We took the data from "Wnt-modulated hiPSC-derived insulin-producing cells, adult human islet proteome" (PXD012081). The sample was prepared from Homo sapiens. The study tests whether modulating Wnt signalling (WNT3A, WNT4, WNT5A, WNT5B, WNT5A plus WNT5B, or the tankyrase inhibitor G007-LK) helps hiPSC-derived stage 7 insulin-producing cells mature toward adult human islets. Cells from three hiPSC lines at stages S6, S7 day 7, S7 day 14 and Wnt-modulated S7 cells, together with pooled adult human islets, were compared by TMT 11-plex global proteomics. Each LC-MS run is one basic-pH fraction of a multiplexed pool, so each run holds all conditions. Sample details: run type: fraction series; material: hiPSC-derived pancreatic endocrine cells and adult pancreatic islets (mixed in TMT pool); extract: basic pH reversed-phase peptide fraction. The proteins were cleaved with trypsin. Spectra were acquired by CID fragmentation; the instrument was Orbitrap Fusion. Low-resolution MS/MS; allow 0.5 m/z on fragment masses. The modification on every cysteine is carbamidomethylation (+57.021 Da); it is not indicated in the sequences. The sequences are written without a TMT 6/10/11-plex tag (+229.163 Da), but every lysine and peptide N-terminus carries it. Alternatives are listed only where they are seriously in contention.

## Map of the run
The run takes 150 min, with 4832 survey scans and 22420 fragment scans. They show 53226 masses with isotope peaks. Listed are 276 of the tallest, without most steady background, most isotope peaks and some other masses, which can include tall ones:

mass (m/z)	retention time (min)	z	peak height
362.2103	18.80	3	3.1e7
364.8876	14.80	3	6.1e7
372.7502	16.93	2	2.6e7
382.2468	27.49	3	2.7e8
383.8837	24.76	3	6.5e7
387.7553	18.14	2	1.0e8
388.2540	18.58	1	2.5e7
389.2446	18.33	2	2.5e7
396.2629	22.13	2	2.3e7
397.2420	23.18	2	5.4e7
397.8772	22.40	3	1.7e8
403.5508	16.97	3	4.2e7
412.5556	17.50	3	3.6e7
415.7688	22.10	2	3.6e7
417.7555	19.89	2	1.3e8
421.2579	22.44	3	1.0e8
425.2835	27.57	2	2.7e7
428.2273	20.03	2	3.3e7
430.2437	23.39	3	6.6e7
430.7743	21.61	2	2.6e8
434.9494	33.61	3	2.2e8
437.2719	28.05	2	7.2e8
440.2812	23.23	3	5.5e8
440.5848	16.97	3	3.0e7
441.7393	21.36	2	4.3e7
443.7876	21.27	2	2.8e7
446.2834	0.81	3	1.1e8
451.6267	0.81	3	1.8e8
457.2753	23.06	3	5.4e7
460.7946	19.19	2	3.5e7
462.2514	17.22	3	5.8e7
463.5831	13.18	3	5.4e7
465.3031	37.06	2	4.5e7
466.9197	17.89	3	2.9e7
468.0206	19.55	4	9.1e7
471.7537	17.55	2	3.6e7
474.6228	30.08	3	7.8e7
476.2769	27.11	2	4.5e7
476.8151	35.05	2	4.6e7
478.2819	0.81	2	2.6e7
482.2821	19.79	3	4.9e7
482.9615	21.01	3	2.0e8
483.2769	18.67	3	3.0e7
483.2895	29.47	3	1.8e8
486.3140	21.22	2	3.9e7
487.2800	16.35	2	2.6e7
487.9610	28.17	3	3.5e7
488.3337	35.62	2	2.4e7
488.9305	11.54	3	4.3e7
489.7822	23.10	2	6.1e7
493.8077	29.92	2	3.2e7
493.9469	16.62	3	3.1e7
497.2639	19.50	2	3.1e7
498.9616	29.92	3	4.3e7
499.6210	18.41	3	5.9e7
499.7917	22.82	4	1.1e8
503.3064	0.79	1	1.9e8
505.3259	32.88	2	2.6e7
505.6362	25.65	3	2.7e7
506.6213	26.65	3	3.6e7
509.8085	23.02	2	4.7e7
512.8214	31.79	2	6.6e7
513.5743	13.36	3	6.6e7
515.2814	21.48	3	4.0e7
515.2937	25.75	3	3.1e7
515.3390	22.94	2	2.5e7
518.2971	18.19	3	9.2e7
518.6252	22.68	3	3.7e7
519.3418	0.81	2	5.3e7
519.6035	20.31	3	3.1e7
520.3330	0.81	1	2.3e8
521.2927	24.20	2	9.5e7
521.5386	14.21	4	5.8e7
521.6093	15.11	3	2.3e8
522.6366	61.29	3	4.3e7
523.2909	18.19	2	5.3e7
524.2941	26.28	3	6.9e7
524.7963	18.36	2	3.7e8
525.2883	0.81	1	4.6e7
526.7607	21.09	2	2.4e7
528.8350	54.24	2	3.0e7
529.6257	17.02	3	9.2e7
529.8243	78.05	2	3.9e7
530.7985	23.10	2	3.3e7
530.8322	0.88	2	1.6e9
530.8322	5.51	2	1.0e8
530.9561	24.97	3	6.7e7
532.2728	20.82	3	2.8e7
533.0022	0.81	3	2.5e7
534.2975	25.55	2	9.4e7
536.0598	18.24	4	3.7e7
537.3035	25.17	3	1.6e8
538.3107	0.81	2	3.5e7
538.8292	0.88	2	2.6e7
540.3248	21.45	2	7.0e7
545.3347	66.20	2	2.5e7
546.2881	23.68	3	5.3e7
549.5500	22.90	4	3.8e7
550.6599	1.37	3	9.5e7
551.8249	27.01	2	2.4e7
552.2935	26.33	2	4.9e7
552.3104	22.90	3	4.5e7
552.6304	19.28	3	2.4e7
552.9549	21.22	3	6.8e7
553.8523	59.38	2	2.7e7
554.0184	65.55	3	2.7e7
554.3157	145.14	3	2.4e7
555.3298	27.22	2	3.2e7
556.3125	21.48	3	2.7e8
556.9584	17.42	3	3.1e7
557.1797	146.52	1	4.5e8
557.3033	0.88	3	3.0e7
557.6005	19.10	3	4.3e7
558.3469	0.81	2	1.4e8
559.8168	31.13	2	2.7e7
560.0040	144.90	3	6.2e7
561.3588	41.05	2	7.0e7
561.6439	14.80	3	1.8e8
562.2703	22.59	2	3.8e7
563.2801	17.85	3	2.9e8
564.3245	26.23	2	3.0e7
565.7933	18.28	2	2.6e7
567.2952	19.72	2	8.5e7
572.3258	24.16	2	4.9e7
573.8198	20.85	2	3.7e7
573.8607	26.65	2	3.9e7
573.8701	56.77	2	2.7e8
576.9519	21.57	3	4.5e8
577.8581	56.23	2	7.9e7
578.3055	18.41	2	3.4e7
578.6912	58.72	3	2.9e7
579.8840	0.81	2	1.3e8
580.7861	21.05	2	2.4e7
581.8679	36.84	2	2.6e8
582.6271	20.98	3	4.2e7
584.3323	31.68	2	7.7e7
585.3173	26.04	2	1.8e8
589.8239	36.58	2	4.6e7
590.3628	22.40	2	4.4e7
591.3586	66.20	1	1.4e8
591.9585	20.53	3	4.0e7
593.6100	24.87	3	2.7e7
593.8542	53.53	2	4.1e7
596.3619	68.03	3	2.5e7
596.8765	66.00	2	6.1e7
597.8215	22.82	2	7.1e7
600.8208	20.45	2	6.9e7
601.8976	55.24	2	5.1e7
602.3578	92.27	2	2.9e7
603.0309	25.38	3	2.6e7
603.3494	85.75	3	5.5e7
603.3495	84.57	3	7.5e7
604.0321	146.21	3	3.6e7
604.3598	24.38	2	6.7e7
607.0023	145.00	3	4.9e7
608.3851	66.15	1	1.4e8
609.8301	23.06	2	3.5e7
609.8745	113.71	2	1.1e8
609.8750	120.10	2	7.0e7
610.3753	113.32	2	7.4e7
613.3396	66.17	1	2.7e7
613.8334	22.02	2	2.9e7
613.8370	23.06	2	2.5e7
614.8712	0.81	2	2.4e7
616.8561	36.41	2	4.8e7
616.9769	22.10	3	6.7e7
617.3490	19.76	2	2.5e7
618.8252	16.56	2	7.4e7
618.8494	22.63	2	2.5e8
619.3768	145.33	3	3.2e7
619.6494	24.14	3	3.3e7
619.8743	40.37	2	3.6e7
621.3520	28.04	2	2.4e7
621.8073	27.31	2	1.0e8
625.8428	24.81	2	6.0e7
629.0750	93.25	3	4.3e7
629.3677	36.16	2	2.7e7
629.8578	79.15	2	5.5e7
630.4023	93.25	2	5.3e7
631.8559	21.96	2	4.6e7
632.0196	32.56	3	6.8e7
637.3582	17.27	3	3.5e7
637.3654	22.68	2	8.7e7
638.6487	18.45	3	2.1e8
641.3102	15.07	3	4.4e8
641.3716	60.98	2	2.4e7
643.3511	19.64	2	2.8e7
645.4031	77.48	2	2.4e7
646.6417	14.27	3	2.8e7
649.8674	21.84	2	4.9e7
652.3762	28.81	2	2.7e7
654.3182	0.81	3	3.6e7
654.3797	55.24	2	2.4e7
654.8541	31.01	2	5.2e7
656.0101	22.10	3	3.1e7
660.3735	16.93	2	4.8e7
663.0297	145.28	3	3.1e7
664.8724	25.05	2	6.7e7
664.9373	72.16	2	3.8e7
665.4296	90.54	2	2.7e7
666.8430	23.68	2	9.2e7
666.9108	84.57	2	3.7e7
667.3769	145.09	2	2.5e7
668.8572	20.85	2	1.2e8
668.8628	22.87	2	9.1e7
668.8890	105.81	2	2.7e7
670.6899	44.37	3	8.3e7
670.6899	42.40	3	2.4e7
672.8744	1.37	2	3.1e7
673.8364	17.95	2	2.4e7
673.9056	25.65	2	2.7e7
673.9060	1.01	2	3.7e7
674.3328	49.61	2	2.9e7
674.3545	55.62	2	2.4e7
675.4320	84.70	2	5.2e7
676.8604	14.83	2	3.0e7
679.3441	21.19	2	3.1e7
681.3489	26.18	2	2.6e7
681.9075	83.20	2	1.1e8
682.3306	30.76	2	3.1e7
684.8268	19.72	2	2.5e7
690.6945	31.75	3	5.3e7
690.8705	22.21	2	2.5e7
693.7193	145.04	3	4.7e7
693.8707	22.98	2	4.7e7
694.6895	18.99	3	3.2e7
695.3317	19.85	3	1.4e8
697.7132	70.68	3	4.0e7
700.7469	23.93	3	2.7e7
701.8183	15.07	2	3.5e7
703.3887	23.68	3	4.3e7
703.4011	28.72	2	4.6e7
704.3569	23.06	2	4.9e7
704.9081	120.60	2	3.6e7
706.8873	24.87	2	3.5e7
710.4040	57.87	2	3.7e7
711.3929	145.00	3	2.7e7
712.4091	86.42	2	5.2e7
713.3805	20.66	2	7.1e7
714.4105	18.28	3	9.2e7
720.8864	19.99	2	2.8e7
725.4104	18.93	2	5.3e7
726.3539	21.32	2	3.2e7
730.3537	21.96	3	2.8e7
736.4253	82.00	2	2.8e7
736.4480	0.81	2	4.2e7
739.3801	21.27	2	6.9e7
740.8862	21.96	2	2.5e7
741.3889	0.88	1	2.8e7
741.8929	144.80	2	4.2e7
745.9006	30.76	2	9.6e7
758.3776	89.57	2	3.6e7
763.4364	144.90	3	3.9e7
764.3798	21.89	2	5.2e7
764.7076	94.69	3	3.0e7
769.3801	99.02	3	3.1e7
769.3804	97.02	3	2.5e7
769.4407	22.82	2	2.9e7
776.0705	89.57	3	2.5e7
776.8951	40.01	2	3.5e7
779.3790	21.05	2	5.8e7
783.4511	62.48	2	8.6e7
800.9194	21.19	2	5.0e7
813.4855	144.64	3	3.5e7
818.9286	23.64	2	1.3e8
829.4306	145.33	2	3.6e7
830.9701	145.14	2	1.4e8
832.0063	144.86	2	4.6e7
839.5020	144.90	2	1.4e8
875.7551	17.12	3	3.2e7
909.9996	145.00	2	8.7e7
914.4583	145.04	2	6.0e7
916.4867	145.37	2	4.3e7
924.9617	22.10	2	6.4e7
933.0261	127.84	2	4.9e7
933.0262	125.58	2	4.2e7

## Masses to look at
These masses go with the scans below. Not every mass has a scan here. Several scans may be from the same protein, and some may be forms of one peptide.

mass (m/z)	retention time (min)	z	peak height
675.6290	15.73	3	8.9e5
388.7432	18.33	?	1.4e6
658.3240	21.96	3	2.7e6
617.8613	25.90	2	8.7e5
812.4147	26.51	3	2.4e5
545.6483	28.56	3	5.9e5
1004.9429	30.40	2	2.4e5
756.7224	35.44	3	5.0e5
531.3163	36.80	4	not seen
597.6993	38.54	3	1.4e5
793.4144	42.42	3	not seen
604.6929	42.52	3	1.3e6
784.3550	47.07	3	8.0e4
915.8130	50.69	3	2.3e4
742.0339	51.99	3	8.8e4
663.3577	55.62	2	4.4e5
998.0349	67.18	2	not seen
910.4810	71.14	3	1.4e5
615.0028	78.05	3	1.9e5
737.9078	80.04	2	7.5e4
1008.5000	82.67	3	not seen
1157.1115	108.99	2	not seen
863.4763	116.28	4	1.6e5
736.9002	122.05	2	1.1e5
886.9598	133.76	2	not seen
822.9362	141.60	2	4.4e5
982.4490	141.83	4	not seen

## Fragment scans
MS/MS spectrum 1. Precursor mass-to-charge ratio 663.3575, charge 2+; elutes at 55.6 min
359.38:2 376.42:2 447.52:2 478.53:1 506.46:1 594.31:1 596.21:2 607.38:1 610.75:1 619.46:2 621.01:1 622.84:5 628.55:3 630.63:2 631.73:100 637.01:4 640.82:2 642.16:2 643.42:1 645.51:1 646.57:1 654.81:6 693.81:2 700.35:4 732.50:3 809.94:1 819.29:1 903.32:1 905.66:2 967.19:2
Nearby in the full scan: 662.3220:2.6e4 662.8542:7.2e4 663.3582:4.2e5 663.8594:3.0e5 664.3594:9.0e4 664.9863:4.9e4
Potential peptides:
* EFLLSM[Oxidation]ANR (90%)
Fragment annotation:
m/z 619.46: b(3)
m/z 732.50: b(4)

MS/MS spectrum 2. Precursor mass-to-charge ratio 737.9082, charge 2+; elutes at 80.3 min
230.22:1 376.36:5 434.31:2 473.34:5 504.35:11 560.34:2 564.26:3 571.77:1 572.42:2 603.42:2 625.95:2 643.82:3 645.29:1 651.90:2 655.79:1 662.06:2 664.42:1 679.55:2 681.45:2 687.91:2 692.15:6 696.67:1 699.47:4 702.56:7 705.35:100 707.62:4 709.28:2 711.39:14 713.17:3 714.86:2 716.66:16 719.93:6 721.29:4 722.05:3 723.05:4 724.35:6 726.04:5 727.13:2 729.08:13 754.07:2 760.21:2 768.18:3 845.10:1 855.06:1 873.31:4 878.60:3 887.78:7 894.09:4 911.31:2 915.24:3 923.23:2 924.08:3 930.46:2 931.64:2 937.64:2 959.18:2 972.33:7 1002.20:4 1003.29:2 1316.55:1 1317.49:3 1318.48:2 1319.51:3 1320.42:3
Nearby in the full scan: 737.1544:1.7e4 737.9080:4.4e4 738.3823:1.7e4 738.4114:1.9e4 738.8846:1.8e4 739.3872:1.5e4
Potential peptides:
* GYNGFFSPK (90%)
Fragment annotation:
m/z 376.36: y(1)
m/z 473.34: y(2)
m/z 564.26: b(3)
m/z 768.18: b(5)
m/z 504.35: y(7)-18^2
m/z 603.42: b(4)-18
m/z 729.08: p-18^2

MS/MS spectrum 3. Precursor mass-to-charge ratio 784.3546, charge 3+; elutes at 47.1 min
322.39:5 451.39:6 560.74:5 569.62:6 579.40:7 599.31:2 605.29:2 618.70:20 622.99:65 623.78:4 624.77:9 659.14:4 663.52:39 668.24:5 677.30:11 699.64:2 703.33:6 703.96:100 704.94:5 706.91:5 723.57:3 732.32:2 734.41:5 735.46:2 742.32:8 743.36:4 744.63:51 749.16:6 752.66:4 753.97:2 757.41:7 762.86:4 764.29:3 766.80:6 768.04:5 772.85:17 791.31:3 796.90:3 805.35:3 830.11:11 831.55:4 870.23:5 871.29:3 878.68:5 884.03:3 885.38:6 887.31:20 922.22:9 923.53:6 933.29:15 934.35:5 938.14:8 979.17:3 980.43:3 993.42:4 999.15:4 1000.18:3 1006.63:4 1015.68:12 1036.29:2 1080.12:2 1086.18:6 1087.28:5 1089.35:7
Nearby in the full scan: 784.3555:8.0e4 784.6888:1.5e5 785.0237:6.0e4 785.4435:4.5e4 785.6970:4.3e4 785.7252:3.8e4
Potential peptides:
* EM[Oxidation]VEGMGGTQSEQYQEFR (90%)
Fragment annotation:
m/z 579.40: y(4)
m/z 742.32: y(5)
m/z 923.53: y(16)^2
m/z 605.29: b(3)
m/z 734.41: b(4)
m/z 791.31: b(5)
m/z 922.22: b(6)
m/z 1036.29: b(8)
m/z 677.30: b(11)^2
m/z 887.31: b(14)^2
m/z 1015.68: b(16)^2
m/z 624.77: b(10)-18^2 or b(10)-17^2
m/z 735.46: b(4) 13C
m/z 743.36: y(5) 13C

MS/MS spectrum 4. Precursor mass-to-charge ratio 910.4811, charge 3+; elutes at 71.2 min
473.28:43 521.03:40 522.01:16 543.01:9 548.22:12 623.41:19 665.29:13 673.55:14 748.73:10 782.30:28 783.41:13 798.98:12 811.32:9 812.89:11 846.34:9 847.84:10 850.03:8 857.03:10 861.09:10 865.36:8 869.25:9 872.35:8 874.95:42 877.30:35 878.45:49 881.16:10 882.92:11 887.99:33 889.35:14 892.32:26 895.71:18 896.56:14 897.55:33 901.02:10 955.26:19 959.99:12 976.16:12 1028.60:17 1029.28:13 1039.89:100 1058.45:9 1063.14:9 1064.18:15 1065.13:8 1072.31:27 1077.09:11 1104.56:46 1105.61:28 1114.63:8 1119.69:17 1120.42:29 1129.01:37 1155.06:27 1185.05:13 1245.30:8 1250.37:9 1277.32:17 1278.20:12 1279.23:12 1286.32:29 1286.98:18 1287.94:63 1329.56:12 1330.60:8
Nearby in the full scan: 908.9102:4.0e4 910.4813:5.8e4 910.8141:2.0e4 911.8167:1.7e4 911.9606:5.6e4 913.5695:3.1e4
Potential peptides:
* MESSFGSPSKQESSESLPK (99%)
Fragment annotation:
m/z 473.28: y(2)
m/z 673.55: y(4)
m/z 889.35: y(6)
m/z 887.99: y(12)^2
m/z 959.99: y(14)^2
m/z 1077.09: y(16)^2
m/z 1185.05: y(18)^2
m/z 811.32: b(5)
m/z 955.26: b(7)
m/z 748.73: b(10)^2
m/z 812.89: b(11)^2
m/z 877.30: b(12)^2
m/z 1029.28: b(15)^2
m/z 1129.01: b(17)^2
m/z 872.35: y(6)-17

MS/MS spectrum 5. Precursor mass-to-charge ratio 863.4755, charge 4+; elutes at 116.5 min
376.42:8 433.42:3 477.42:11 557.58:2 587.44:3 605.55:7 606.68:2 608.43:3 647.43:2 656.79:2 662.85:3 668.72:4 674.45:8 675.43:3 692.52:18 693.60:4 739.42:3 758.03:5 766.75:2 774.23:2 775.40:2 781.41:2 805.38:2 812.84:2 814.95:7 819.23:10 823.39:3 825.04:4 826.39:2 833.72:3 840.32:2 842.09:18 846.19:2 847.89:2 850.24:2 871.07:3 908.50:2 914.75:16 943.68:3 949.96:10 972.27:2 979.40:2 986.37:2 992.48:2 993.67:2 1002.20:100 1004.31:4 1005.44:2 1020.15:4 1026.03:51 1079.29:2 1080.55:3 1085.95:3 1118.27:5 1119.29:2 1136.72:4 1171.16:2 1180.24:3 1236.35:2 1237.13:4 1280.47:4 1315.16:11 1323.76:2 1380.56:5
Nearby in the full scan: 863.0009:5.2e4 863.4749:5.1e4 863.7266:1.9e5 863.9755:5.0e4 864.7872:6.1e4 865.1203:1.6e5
Potential peptides:
* SQESLTENPSETLKPATSISSISQTK (99%)
Fragment annotation:
m/z 376.42: y(1)
m/z 477.42: y(2)
m/z 605.55: y(3)
m/z 692.52: y(4)
m/z 1002.20: b(14)^2
m/z 1136.72: b(17)^2
m/z 1180.24: b(18)^2
m/z 1323.76: b(21)^2
m/z 1380.56: b(22)^2
m/z 587.44: y(3)-18
m/z 1315.16: b(21)-18^2 or b(21)-17^2
m/z 606.68: y(3) 13C
m/z 693.60: y(4) 13C

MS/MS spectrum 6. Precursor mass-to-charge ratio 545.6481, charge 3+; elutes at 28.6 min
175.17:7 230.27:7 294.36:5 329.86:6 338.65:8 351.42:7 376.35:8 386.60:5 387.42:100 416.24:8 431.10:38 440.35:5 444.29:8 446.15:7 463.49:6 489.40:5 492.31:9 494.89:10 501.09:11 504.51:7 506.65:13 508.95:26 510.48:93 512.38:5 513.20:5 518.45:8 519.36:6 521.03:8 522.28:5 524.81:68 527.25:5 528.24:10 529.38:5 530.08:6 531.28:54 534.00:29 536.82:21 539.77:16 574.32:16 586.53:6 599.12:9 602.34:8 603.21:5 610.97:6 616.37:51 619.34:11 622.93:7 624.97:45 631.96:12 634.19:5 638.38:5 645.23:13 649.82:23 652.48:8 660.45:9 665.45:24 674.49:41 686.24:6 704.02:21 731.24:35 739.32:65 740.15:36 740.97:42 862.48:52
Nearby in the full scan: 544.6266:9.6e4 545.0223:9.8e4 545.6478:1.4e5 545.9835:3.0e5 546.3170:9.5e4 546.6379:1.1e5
Potential peptides:
* KADGGEMTVIR (99%)
Fragment annotation:
m/z 175.17: y(1)
m/z 387.42: y(3)
m/z 619.34: y(5)
m/z 862.48: y(8)
m/z 489.40: y(9)^2
m/z 524.81: y(10)^2
m/z 294.36: b(1)^2
m/z 329.86: b(2)^2
m/z 444.29: b(5)^2
m/z 508.95: b(6)^2
m/z 574.32: b(7)^2
m/z 624.97: b(8)^2
m/z 674.49: b(9)^2
m/z 731.24: b(10)^2
m/z 602.34: y(5)-17
m/z 665.45: b(9)-18^2
m/z 539.77: p-18^3

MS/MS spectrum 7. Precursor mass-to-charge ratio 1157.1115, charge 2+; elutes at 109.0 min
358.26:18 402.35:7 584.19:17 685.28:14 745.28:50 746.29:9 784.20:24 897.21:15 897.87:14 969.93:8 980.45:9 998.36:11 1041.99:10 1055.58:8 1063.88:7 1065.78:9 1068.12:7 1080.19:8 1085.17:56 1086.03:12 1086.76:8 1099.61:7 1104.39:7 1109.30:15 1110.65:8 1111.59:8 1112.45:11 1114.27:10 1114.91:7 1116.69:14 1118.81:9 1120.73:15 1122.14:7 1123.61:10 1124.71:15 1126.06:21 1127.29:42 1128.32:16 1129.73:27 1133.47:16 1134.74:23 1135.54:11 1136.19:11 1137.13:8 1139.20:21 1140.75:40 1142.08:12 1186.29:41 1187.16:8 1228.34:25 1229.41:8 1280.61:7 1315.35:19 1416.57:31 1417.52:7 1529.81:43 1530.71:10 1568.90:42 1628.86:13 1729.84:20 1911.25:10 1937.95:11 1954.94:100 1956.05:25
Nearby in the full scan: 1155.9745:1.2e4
Potential peptides:
* QPETVLTETPQDTIELNR (99%)
Fragment annotation:
m/z 402.35: y(3)
m/z 745.28: y(6)
m/z 1085.17: y(9)
m/z 1186.29: y(10)
m/z 1315.35: y(11)
m/z 1416.57: y(12)
m/z 1529.81: y(13)
m/z 1628.86: y(14)
m/z 1729.84: y(15)
m/z 358.26: b(1)
m/z 584.19: b(3)
m/z 685.28: b(4)
m/z 784.20: b(5)
m/z 897.21: b(6)
m/z 998.36: b(7)
m/z 1127.29: b(8)
m/z 1228.34: b(9)
m/z 1568.90: b(12)
m/z 980.45: b(7)-18
m/z 1109.30: b(8)-18
m/z 1110.65: b(8)-17
m/z 1099.61: a(8)
m/z 746.29: y(6) 13C
m/z 1086.03: y(9) 13C
m/z 1128.32: b(8) 13C
m/z 1187.16: y(10) 13C
m/z 1229.41: b(9) 13C
m/z 1417.52: y(12) 13C
m/z 1530.71: y(13) 13C

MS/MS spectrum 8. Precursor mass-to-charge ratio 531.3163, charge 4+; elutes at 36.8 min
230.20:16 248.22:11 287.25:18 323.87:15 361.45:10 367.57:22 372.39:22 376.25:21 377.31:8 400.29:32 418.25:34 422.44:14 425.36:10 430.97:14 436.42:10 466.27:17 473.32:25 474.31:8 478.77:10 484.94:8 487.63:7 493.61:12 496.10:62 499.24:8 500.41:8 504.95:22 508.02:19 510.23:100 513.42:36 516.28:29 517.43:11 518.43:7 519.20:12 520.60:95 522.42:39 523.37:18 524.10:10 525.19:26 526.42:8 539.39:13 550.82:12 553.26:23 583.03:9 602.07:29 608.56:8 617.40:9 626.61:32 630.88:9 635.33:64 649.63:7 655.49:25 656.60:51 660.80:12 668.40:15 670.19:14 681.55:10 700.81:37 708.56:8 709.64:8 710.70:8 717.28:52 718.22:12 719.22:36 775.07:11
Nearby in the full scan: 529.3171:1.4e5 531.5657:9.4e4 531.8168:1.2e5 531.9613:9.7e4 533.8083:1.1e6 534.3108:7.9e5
Potential peptides:
* SRTPSLPTPPTREPK (90%)
Fragment annotation:
m/z 376.25: y(1)
m/z 626.61: y(9)^2
m/z 418.25: y(9)^3
m/z 775.07: y(12)^2
m/z 436.42: b(6)^2
m/z 473.32: y(2) or b(2)
m/z 550.82: y(13)^3 or b(13)^3

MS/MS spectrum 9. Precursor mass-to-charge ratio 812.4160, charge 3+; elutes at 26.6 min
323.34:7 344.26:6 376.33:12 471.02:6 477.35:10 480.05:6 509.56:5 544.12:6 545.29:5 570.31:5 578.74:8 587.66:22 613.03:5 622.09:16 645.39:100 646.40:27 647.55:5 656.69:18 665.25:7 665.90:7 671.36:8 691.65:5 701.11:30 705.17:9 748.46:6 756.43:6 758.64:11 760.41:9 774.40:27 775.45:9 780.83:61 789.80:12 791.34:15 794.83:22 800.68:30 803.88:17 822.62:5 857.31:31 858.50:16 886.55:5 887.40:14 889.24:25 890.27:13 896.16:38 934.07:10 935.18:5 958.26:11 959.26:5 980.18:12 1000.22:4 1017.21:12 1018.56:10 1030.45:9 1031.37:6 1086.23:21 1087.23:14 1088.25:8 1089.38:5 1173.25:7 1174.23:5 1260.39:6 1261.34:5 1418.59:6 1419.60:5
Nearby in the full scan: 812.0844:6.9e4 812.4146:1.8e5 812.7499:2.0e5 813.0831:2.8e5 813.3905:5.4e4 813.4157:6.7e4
Potential peptides:
* NPETSVTQSSSAQDEPATK (99%)
Fragment annotation:
m/z 376.33: y(1)
m/z 477.35: y(2)
m/z 645.39: y(4)
m/z 323.34: y(4)^2
m/z 774.40: y(5)
m/z 889.24: y(6)
m/z 1017.21: y(7)
m/z 789.80: y(13)^2
m/z 344.26: b(1)
m/z 570.31: b(3)
m/z 671.36: b(4)
m/z 857.31: b(6)
m/z 958.26: b(7)
m/z 1086.23: b(8)
m/z 587.66: b(9)^2
m/z 1260.39: b(10)
m/z 1418.59: b(12)
m/z 896.16: b(15)^2
m/z 980.18: b(17)^2
m/z 1030.45: b(18)^2
m/z 756.43: y(5)-18
m/z 780.83: y(13)-18^2
m/z 665.25: b(11)-18^2
m/z 646.40: y(4) 13C
m/z 775.45: y(5) 13C
m/z 858.50: b(6) 13C
m/z 890.27: y(6) 13C
m/z 959.26: b(7) 13C
m/z 1087.23: b(8) 13C
m/z 1261.34: b(10) 13C
m/z 1419.60: b(12) 13C

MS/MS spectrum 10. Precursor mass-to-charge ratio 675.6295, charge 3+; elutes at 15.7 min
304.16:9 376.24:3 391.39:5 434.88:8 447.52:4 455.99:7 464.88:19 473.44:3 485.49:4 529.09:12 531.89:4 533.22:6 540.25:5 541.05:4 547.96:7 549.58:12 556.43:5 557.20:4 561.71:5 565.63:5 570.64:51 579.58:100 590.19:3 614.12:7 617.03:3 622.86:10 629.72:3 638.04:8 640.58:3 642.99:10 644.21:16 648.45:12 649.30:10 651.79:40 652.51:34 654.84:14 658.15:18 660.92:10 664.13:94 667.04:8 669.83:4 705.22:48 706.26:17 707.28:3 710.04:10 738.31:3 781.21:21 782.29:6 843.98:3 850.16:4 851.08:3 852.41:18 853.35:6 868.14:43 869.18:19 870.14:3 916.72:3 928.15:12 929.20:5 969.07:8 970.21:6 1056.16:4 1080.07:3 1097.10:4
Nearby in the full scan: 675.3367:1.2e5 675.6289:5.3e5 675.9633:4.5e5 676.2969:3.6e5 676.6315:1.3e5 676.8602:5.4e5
Potential peptides:
* TYTDAM[Oxidation]QTYN[Deamidated]GNDER (98%)
Fragment annotation:
m/z 304.16: y(2)
m/z 533.22: y(4)
m/z 590.19: y(5)
m/z 705.22: y(6)
m/z 868.14: y(7)
m/z 434.88: y(7)^2
m/z 969.07: y(8)
m/z 549.58: y(9)^2
m/z 622.86: y(10)^2
m/z 658.15: y(11)^2
m/z 710.04: b(4)
m/z 781.21: b(5)
m/z 928.15: b(6)
m/z 529.09: b(7)^2
m/z 579.58: b(8)^2
m/z 660.92: b(9)^2
m/z 651.79: b(9)-18^2
m/z 852.41: b(13)-18^2
m/z 706.26: y(6) 13C
m/z 782.29: b(5) 13C
m/z 869.18: y(7) 13C
m/z 929.20: b(6) 13C
m/z 970.21: y(8) 13C

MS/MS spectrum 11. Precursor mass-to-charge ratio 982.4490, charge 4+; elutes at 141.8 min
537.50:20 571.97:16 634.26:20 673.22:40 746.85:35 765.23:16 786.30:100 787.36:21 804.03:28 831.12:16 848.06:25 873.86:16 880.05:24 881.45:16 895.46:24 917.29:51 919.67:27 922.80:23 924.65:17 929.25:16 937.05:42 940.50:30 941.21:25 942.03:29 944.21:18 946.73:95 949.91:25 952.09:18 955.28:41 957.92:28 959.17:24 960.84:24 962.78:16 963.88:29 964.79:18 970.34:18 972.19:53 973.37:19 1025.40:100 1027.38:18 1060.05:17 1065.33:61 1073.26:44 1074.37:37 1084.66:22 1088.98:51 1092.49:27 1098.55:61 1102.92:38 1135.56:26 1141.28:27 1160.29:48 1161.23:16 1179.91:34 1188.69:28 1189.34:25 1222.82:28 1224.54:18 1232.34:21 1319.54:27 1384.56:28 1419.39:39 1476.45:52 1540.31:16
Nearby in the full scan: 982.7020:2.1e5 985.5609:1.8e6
Potential peptides:
* DNLTLWTSDM[Oxidation]QGDGEEQN[Deamidated]KEALQDVEDENQ (70%)
* DN[Deamidated]LTLWTSDM[Oxidation]QGDGEEQNKEALQDVEDENQ (10%)
* DNLTLWTSDM[Oxidation]QGDGEEQ[Deamidated]NKEALQDVEDENQ (5%)
Fragment annotation, assuming the first:
m/z 848.06: y(7)
m/z 1088.98: y(9)
m/z 1102.92: y(17)^2
m/z 1188.69: y(19)^2
m/z 571.97: b(3)
m/z 673.22: b(4)
m/z 786.30: b(5)
m/z 972.19: b(6)
m/z 1073.26: b(7)
m/z 1319.54: b(19)^2
m/z 1419.39: b(21)^2
m/z 1476.45: b(22)^2
m/z 1540.31: b(23)^2
m/z 831.12: y(7)-17
m/z 959.17: y(8)-17
m/z 944.21: a(6)
m/z 955.28: b(15)^2 or b(6)-17
m/z 787.36: b(5) 13C
m/z 973.37: b(6) 13C

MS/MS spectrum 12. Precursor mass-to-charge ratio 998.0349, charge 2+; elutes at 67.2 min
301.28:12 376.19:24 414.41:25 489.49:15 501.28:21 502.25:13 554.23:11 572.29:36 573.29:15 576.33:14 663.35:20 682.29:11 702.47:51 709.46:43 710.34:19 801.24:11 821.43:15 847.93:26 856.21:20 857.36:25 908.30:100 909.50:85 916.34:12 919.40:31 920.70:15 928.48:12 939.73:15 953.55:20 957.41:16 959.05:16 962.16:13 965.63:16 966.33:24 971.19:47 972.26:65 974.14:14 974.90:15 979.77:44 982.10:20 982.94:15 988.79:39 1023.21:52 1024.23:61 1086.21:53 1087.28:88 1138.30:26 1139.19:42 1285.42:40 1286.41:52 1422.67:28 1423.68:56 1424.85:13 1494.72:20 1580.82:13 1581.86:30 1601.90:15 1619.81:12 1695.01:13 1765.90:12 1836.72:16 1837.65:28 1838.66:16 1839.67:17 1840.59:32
Potential peptides:
* AISAHFDDSSASSLK picked at isotope +1 (99%)
Fragment annotation:
m/z 376.19: y(1)
m/z 576.33: y(3)
m/z 663.35: y(4)
m/z 821.43: y(6)
m/z 908.30: y(7)
m/z 1023.21: y(8)
m/z 1138.30: y(9)
m/z 1285.42: y(10)
m/z 1422.67: y(11)
m/z 501.28: b(3)
m/z 572.29: b(4)
m/z 856.21: b(6)
m/z 971.19: b(7)
m/z 1086.21: b(8)
m/z 554.23: b(4)-18
m/z 988.79: p-18^2
m/z 573.29: b(4) 13C

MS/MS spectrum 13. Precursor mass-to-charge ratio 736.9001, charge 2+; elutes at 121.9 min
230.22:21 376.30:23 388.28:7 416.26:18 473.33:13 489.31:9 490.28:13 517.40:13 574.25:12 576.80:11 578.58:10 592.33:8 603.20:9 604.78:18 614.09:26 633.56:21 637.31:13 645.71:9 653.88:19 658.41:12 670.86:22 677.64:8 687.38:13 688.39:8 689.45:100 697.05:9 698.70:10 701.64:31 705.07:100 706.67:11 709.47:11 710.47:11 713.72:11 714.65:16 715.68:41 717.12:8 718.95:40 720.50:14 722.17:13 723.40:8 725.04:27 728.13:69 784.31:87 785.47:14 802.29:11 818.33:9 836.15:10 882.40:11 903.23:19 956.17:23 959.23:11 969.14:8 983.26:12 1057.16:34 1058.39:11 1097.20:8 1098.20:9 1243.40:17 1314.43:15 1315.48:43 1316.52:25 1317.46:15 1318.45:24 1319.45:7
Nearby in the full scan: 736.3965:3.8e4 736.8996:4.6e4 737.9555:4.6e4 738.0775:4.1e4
Potential peptides:
* WTGDFFNK (99%)
Fragment annotation:
m/z 376.30: y(1)
m/z 490.28: y(2)
m/z 637.31: y(3)
m/z 784.31: y(4)
m/z 1057.16: y(7)
m/z 416.26: b(1)
m/z 517.40: b(2)
m/z 574.25: b(3)
m/z 689.45: b(4)
m/z 983.26: b(6)
m/z 473.33: y(2)-17
m/z 882.40: y(5)-17
m/z 818.33: b(5)-18
m/z 388.28: a(1)
m/z 489.31: a(2)
m/z 728.13: p-18^2
m/z 785.47: y(4) 13C

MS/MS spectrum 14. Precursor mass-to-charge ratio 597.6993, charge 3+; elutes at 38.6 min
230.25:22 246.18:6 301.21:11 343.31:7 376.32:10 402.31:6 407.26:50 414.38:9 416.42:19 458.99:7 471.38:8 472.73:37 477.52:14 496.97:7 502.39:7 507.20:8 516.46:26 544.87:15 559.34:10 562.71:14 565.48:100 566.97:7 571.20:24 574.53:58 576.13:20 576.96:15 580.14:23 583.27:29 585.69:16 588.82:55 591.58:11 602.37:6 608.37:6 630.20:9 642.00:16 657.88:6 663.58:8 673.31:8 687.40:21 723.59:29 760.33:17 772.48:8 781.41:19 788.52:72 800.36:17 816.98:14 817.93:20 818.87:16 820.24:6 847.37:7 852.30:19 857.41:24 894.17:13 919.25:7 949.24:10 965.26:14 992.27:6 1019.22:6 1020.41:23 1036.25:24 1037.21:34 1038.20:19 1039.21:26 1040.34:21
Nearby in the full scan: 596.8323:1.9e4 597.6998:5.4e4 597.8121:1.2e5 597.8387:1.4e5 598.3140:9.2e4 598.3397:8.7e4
Potential peptides:
* DKEISPSVTK (99%)
Fragment annotation:
m/z 376.32: y(1)
m/z 477.52: y(2)
m/z 663.58: y(4)
m/z 760.33: y(5)
m/z 847.37: y(6)
m/z 416.42: b(3)^2
m/z 472.73: b(4)^2
m/z 516.46: b(5)^2
m/z 608.37: b(7)^2
m/z 657.88: b(8)^2
m/z 559.34: y(3)-17

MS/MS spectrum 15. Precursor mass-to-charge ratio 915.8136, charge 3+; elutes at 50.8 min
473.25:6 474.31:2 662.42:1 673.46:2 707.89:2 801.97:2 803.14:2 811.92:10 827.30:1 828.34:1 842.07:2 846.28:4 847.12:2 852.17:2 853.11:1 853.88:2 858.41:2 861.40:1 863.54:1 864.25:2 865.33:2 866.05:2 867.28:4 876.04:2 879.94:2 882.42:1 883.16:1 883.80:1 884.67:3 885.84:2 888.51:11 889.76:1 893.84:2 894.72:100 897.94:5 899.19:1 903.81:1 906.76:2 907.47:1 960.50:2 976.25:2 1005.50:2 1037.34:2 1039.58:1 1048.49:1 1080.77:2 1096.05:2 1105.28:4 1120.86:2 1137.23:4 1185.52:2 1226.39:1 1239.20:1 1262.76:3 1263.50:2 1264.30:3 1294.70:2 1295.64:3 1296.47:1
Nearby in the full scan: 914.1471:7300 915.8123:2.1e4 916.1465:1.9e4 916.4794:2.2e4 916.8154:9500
Against scan 4, this peptide measures about 16.00 Da heavier. Recurring here: that scan's y(2). Moved by the same mass, divided by the ion's charge: that scan's b(15)^2 to 1037.34, b(17)^2 to 1137.23.
Potential peptides:
* M[Oxidation]ESSFGSPSKQESSESLPK (99%)
Fragment annotation:
m/z 473.25: y(2)
m/z 960.50: y(14)^2
m/z 1120.86: y(17)^2
m/z 1037.34: b(15)^2
m/z 1137.23: b(17)^2
m/z 811.92: b(11)-18^2
m/z 474.31: y(2) 13C

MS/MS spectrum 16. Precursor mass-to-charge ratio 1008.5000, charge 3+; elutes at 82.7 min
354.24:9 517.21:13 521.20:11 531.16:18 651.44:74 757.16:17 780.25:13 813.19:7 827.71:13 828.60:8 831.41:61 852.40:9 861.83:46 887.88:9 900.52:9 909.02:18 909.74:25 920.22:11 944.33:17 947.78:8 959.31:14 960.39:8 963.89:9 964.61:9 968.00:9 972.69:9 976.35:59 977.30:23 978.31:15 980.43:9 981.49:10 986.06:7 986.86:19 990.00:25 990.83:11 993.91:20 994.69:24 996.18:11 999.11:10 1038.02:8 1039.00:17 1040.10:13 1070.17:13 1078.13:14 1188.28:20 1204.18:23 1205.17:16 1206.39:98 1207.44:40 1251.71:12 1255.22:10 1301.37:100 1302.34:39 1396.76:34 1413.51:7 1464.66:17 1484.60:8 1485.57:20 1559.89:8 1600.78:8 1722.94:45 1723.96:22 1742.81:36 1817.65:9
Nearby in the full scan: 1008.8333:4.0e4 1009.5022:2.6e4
Potential peptides:
* VVNSQYGTQPQQYPPIYPSHYDGR (90%)
Fragment annotation:
m/z 831.41: y(7)
m/z 1301.37: y(11)
m/z 651.44: y(11)^2
m/z 1464.66: y(12)
m/z 1817.65: y(15)
m/z 909.74: y(15)^2
m/z 757.16: b(5)
m/z 920.22: b(6)
m/z 1206.39: b(9)
m/z 1559.89: b(12)
m/z 780.25: b(12)^2
m/z 1722.94: b(13)
m/z 861.83: b(13)^2
m/z 1396.76: b(22)^2
m/z 813.19: y(7)-18
m/z 976.35: y(8)-18
m/z 900.52: y(15)-18^2
m/z 1413.51: b(11)-18
m/z 959.31: b(7)-18 or b(15)^2
m/z 1207.44: b(9) 13C
m/z 1302.34: y(11) 13C
m/z 1723.96: b(13) 13C

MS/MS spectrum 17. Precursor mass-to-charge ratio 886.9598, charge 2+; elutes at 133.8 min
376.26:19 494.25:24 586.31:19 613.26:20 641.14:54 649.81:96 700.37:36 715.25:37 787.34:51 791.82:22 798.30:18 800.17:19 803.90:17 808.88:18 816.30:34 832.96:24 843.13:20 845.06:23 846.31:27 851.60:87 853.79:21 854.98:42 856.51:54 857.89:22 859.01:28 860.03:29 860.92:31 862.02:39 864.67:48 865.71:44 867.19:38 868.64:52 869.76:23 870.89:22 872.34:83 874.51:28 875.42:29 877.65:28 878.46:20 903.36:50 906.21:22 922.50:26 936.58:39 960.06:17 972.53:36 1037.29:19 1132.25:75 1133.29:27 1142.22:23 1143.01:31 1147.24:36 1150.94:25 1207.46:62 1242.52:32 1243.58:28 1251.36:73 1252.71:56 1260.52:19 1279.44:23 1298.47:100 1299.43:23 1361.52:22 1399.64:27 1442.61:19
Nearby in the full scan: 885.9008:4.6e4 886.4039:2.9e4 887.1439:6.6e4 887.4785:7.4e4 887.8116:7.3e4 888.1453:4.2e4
Potential peptides:
* TYFPEGMSETLIR (90%)
Fragment annotation:
m/z 906.21: y(8)
m/z 1132.25: y(10)
m/z 1279.44: y(11)
m/z 1442.61: y(12)
m/z 494.25: b(2)
m/z 641.14: b(3)
m/z 867.19: b(5)
m/z 1142.22: b(8)
m/z 1037.29: b(7)-18
m/z 613.26: a(3) or y(5)-18
m/z 877.65: p-18^2
m/z 1133.29: y(10) 13C

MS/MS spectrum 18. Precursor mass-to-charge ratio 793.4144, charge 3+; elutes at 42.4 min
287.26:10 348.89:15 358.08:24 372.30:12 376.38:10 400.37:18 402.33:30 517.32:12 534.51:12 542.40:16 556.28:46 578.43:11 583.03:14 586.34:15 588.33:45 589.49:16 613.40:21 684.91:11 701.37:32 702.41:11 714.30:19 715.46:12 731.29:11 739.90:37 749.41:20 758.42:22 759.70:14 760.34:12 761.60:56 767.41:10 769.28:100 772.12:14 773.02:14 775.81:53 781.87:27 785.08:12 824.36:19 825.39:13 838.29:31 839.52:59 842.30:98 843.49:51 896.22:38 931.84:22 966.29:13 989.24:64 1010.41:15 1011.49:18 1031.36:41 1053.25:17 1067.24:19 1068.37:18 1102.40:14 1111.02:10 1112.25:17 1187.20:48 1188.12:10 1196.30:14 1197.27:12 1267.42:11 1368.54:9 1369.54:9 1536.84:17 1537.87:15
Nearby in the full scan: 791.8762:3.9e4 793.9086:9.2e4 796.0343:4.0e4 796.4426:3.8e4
Potential peptides:
* GAPSATQPATAETQHIADQVR (99%)
Fragment annotation:
m/z 402.33: y(3)
m/z 517.32: y(4)
m/z 588.33: y(5)
m/z 701.37: y(6)
m/z 838.29: y(7)
m/z 966.29: y(8)
m/z 1067.24: y(9)
m/z 1267.42: y(11)
m/z 1368.54: y(12)
m/z 684.91: y(12)^2
m/z 1536.84: y(14)
m/z 769.28: y(14)^2
m/z 1011.49: y(19)^2
m/z 287.26: b(1)
m/z 358.08: b(2)
m/z 542.40: b(4)
m/z 613.40: b(5)
m/z 714.30: b(6)
m/z 842.30: b(7)
m/z 1010.41: b(9)
m/z 556.28: b(10)^2
m/z 839.52: b(15)^2
m/z 896.22: b(16)^2
m/z 931.84: b(17)^2
m/z 989.24: b(18)^2
m/z 1053.25: b(19)^2
m/z 1102.40: b(20)^2
m/z 589.49: y(5) 13C
m/z 702.41: y(6) 13C
m/z 843.49: b(7) 13C
m/z 1369.54: y(12) 13C
m/z 1537.87: y(14) 13C

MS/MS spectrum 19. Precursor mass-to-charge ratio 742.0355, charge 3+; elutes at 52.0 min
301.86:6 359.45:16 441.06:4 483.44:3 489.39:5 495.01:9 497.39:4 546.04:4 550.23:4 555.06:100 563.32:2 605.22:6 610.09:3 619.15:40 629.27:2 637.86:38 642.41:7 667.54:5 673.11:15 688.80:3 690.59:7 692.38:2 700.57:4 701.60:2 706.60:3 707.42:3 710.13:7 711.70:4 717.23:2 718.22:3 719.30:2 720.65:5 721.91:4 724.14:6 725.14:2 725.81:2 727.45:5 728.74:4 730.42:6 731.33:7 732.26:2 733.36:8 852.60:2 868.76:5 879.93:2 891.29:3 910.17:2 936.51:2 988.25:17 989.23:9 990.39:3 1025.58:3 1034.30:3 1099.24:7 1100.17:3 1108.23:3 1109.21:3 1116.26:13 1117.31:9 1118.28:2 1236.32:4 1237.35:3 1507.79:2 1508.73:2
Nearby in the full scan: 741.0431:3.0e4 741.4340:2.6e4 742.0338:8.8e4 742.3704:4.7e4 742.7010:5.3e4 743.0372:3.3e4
Potential peptides:
* RTDDYLDQPCLETVNR (99%)
Fragment annotation:
m/z 731.33: y(6)
m/z 891.29: y(7)
m/z 988.25: y(8)
m/z 495.01: y(8)^2
m/z 1116.26: y(9)
m/z 673.11: y(11)^2
m/z 1507.79: y(12)
m/z 717.23: b(4)
m/z 359.45: b(4)^2
m/z 497.39: b(6)^2
m/z 1108.23: b(7)
m/z 555.06: b(7)^2
m/z 1236.32: b(8)
m/z 619.15: b(8)^2
m/z 1025.58: b(15)^2
m/z 732.26: y(6) 13C
m/z 989.23: y(8) 13C
m/z 1109.21: b(7) 13C
m/z 1117.31: y(9) 13C
m/z 1237.35: b(8) 13C
m/z 1508.73: y(12) 13C

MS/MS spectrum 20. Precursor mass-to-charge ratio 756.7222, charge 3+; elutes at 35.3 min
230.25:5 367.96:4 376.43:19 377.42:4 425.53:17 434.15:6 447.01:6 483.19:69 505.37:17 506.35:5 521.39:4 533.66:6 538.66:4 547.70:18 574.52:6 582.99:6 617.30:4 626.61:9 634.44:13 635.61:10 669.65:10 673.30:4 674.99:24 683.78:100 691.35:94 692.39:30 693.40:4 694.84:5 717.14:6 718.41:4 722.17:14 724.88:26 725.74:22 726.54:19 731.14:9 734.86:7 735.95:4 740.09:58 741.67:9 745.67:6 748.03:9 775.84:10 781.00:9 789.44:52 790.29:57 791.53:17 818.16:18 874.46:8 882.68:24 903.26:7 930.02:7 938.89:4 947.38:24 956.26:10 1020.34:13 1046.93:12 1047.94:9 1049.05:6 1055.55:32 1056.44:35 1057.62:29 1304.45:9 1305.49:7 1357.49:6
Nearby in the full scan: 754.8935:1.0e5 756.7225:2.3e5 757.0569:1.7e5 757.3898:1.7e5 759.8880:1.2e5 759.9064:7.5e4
Potential peptides:
* YQGRDDEASNLVGEEK (99%)
Fragment annotation:
m/z 376.43: y(1)
m/z 505.37: y(2)
m/z 634.44: y(3)
m/z 691.35: y(4)
m/z 790.29: y(5)
m/z 874.46: y(14)^2
m/z 521.39: b(2)
m/z 367.96: b(4)^2
m/z 425.53: b(5)^2
m/z 483.19: b(6)^2
m/z 547.70: b(7)^2
m/z 582.99: b(8)^2
m/z 626.61: b(9)^2
m/z 683.78: b(10)^2
m/z 740.09: b(11)^2
m/z 789.44: b(12)^2
m/z 818.16: b(13)^2
m/z 882.68: b(14)^2
m/z 673.30: y(4)-18
m/z 731.14: b(11)-18^2
m/z 947.38: b(15)^2 or b(6)-17
m/z 377.42: y(1) 13C
m/z 506.35: y(2) 13C
m/z 692.39: y(4) 13C

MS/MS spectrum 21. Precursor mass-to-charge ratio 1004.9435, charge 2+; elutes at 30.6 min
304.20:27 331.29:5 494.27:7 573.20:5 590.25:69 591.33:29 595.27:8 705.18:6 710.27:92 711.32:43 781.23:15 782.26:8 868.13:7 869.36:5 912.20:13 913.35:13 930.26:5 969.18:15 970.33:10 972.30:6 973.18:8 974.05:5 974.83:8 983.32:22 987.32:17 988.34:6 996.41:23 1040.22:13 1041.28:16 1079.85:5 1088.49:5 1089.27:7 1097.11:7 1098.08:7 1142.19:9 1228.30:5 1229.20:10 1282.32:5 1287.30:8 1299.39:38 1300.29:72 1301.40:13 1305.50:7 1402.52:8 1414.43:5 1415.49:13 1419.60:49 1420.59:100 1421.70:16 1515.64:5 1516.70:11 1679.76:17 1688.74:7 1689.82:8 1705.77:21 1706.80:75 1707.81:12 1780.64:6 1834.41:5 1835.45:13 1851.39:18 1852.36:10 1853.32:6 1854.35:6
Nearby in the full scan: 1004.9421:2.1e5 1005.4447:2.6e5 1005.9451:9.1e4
Compared with scan 10, the neutral mass is about 15.99 Da lighter. Recurring here: scan 10's b(4), b(5), y(2), y(5), y(6), y(7) and y(8). Moved by the same mass: that scan's b(6) to 912.20.
Potential peptides:
* TYTDAMQTYN[Deamidated]GNDER (98%)
Fragment annotation:
m/z 304.20: y(2)
m/z 590.25: y(5)
m/z 705.18: y(6)
m/z 868.13: y(7)
m/z 969.18: y(8)
m/z 1228.30: y(10)
m/z 1299.39: y(11)
m/z 1414.43: y(12)
m/z 1515.64: y(13)
m/z 331.29: b(1)
m/z 494.27: b(2)
m/z 595.27: b(3)
m/z 710.27: b(4)
m/z 781.23: b(5)
m/z 912.20: b(6)
m/z 1040.22: b(7)
m/z 1419.60: b(10)
m/z 1705.77: b(13)
m/z 573.20: y(5)-17
m/z 1282.32: y(11)-17
m/z 1402.52: b(10)-17
m/z 1688.74: b(13)-17
m/z 591.33: y(5) 13C
m/z 711.32: b(4) 13C
m/z 782.26: b(5) 13C
m/z 970.33: y(8) 13C
m/z 1689.82: b(13)-17 13C

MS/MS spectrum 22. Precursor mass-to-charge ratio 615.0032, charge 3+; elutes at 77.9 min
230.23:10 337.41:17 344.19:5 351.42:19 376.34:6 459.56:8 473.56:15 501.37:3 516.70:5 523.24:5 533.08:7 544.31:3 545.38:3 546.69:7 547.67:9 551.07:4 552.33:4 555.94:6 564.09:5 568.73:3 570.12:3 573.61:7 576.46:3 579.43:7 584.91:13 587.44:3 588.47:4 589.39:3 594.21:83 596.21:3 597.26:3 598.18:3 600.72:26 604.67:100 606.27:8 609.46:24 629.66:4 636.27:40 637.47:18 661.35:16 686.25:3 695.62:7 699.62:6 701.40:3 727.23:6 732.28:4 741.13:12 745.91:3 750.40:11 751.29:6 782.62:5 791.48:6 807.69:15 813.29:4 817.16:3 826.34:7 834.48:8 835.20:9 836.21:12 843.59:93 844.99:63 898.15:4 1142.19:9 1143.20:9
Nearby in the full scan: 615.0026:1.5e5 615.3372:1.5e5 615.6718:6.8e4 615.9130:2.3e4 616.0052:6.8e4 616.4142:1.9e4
Potential peptides:
* NKPFFDICTSR (99%)
Fragment annotation:
m/z 636.27: y(5)
m/z 376.34: y(6)^2
m/z 750.40: y(10)^2
m/z 344.19: b(1)
m/z 701.40: b(2)
m/z 351.42: b(2)^2
m/z 473.56: b(4)^2
m/z 604.67: b(6)^2
m/z 661.35: b(7)^2
m/z 741.13: b(8)^2
m/z 791.48: b(9)^2
m/z 835.20: b(10)^2

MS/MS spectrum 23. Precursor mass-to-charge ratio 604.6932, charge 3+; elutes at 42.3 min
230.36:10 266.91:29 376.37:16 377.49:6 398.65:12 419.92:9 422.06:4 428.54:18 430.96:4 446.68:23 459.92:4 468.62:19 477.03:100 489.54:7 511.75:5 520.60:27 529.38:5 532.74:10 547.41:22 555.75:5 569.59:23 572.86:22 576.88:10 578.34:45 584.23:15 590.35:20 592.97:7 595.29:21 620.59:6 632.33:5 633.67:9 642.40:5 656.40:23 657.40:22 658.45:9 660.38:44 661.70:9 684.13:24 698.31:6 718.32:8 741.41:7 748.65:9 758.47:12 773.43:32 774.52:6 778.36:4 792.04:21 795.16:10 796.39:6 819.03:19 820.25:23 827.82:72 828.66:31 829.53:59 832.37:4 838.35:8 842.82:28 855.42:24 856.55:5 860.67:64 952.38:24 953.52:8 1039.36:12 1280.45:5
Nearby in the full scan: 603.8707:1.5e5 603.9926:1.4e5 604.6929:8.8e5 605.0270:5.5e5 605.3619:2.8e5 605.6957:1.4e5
Potential peptides:
* SETILSPPPEKR (99%)
Fragment annotation:
m/z 266.91: y(2)^2
m/z 758.47: y(4)
m/z 855.42: y(5)
m/z 428.54: y(5)^2
m/z 952.38: y(6)
m/z 477.03: y(6)^2
m/z 520.60: y(7)^2
m/z 633.67: y(9)^2
m/z 684.13: y(10)^2
m/z 748.65: y(11)^2
m/z 547.41: b(3)
m/z 660.38: b(4)
m/z 773.43: b(5)
m/z 860.67: b(6)
m/z 430.96: b(6)^2
m/z 741.41: y(4)-17
m/z 529.38: b(3)-18
m/z 642.40: b(4)-18
m/z 774.52: b(5) 13C
m/z 856.55: y(5) 13C
m/z 953.52: y(6) 13C

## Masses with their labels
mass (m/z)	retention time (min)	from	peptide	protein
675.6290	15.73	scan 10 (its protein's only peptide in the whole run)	TYTDAM[Oxidation]QTYN[Deamidated]GNDER	TSPAN7 (rests on one peptide)
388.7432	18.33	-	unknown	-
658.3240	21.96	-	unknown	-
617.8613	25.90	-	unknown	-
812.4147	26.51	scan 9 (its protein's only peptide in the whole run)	NPETSVTQSSSAQDEPATK	CWC22 (rests on one peptide)
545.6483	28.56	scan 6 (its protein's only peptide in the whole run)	KADGGEMTVIR	LRP2 (rests on one peptide)
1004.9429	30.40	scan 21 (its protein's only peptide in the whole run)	TYTDAMQTYN[Deamidated]GNDER	TSPAN7 (rests on one peptide)
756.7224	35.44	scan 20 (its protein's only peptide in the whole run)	YQGRDDEASNLVGEEK	ARHGAP18 (rests on one peptide)
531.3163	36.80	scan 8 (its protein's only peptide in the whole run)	SRTPSLPTPPTREPK	MAPT (rests on one peptide)
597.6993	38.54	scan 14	DKEISPSVTK	RYBP
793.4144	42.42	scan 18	GAPSATQPATAETQHIADQVR	CSTB
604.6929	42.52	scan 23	SETILSPPPEKR	MACROH2A2
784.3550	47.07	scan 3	EM[Oxidation]VEGMGGTQSEQYQEFR	PIK3C3
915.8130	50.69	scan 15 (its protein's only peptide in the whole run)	M[Oxidation]ESSFGSPSKQESSESLPK	ATF7IP (rests on one peptide)
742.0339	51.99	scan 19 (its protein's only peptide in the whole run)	RTDDYLDQPCLETVNR	GDI1 (rests on one peptide)
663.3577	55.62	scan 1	EFLLSM[Oxidation]ANR	PPIG
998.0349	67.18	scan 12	AISAHFDDSSASSLK picked at isotope +1	MACROH2A2
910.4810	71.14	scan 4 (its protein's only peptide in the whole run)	MESSFGSPSKQESSESLPK	ATF7IP (rests on one peptide)
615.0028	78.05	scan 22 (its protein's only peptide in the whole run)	NKPFFDICTSR	RNGTT (rests on one peptide)
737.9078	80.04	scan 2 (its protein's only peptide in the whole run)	GYNGFFSPK	CNOT6 (rests on one peptide)
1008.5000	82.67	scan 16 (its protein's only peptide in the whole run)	VVNSQYGTQPQQYPPIYPSHYDGR	RC3H1 (rests on one peptide)
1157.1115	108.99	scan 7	QPETVLTETPQDTIELNR	CDC27
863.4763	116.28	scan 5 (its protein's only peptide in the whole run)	SQESLTENPSETLKPATSISSISQTK	NBEA (rests on one peptide)
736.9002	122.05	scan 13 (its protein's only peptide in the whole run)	WTGDFFNK	CLCN6 (rests on one peptide)
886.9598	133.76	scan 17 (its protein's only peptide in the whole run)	TYFPEGMSETLIR	STRADB (rests on one peptide)
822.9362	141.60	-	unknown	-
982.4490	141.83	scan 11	DNLTLWTSDM[Oxidation]QGDGEEQN[Deamidated]KEALQDVEDENQ (site uncertain)	YWHAE

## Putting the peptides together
- Scans 12 and 23: 2 peptides of Core histone macro-H2A.2 (MACROH2A2, Q9P0M6). These scans cover residues 124-135 and 333-347 of its 372 residues.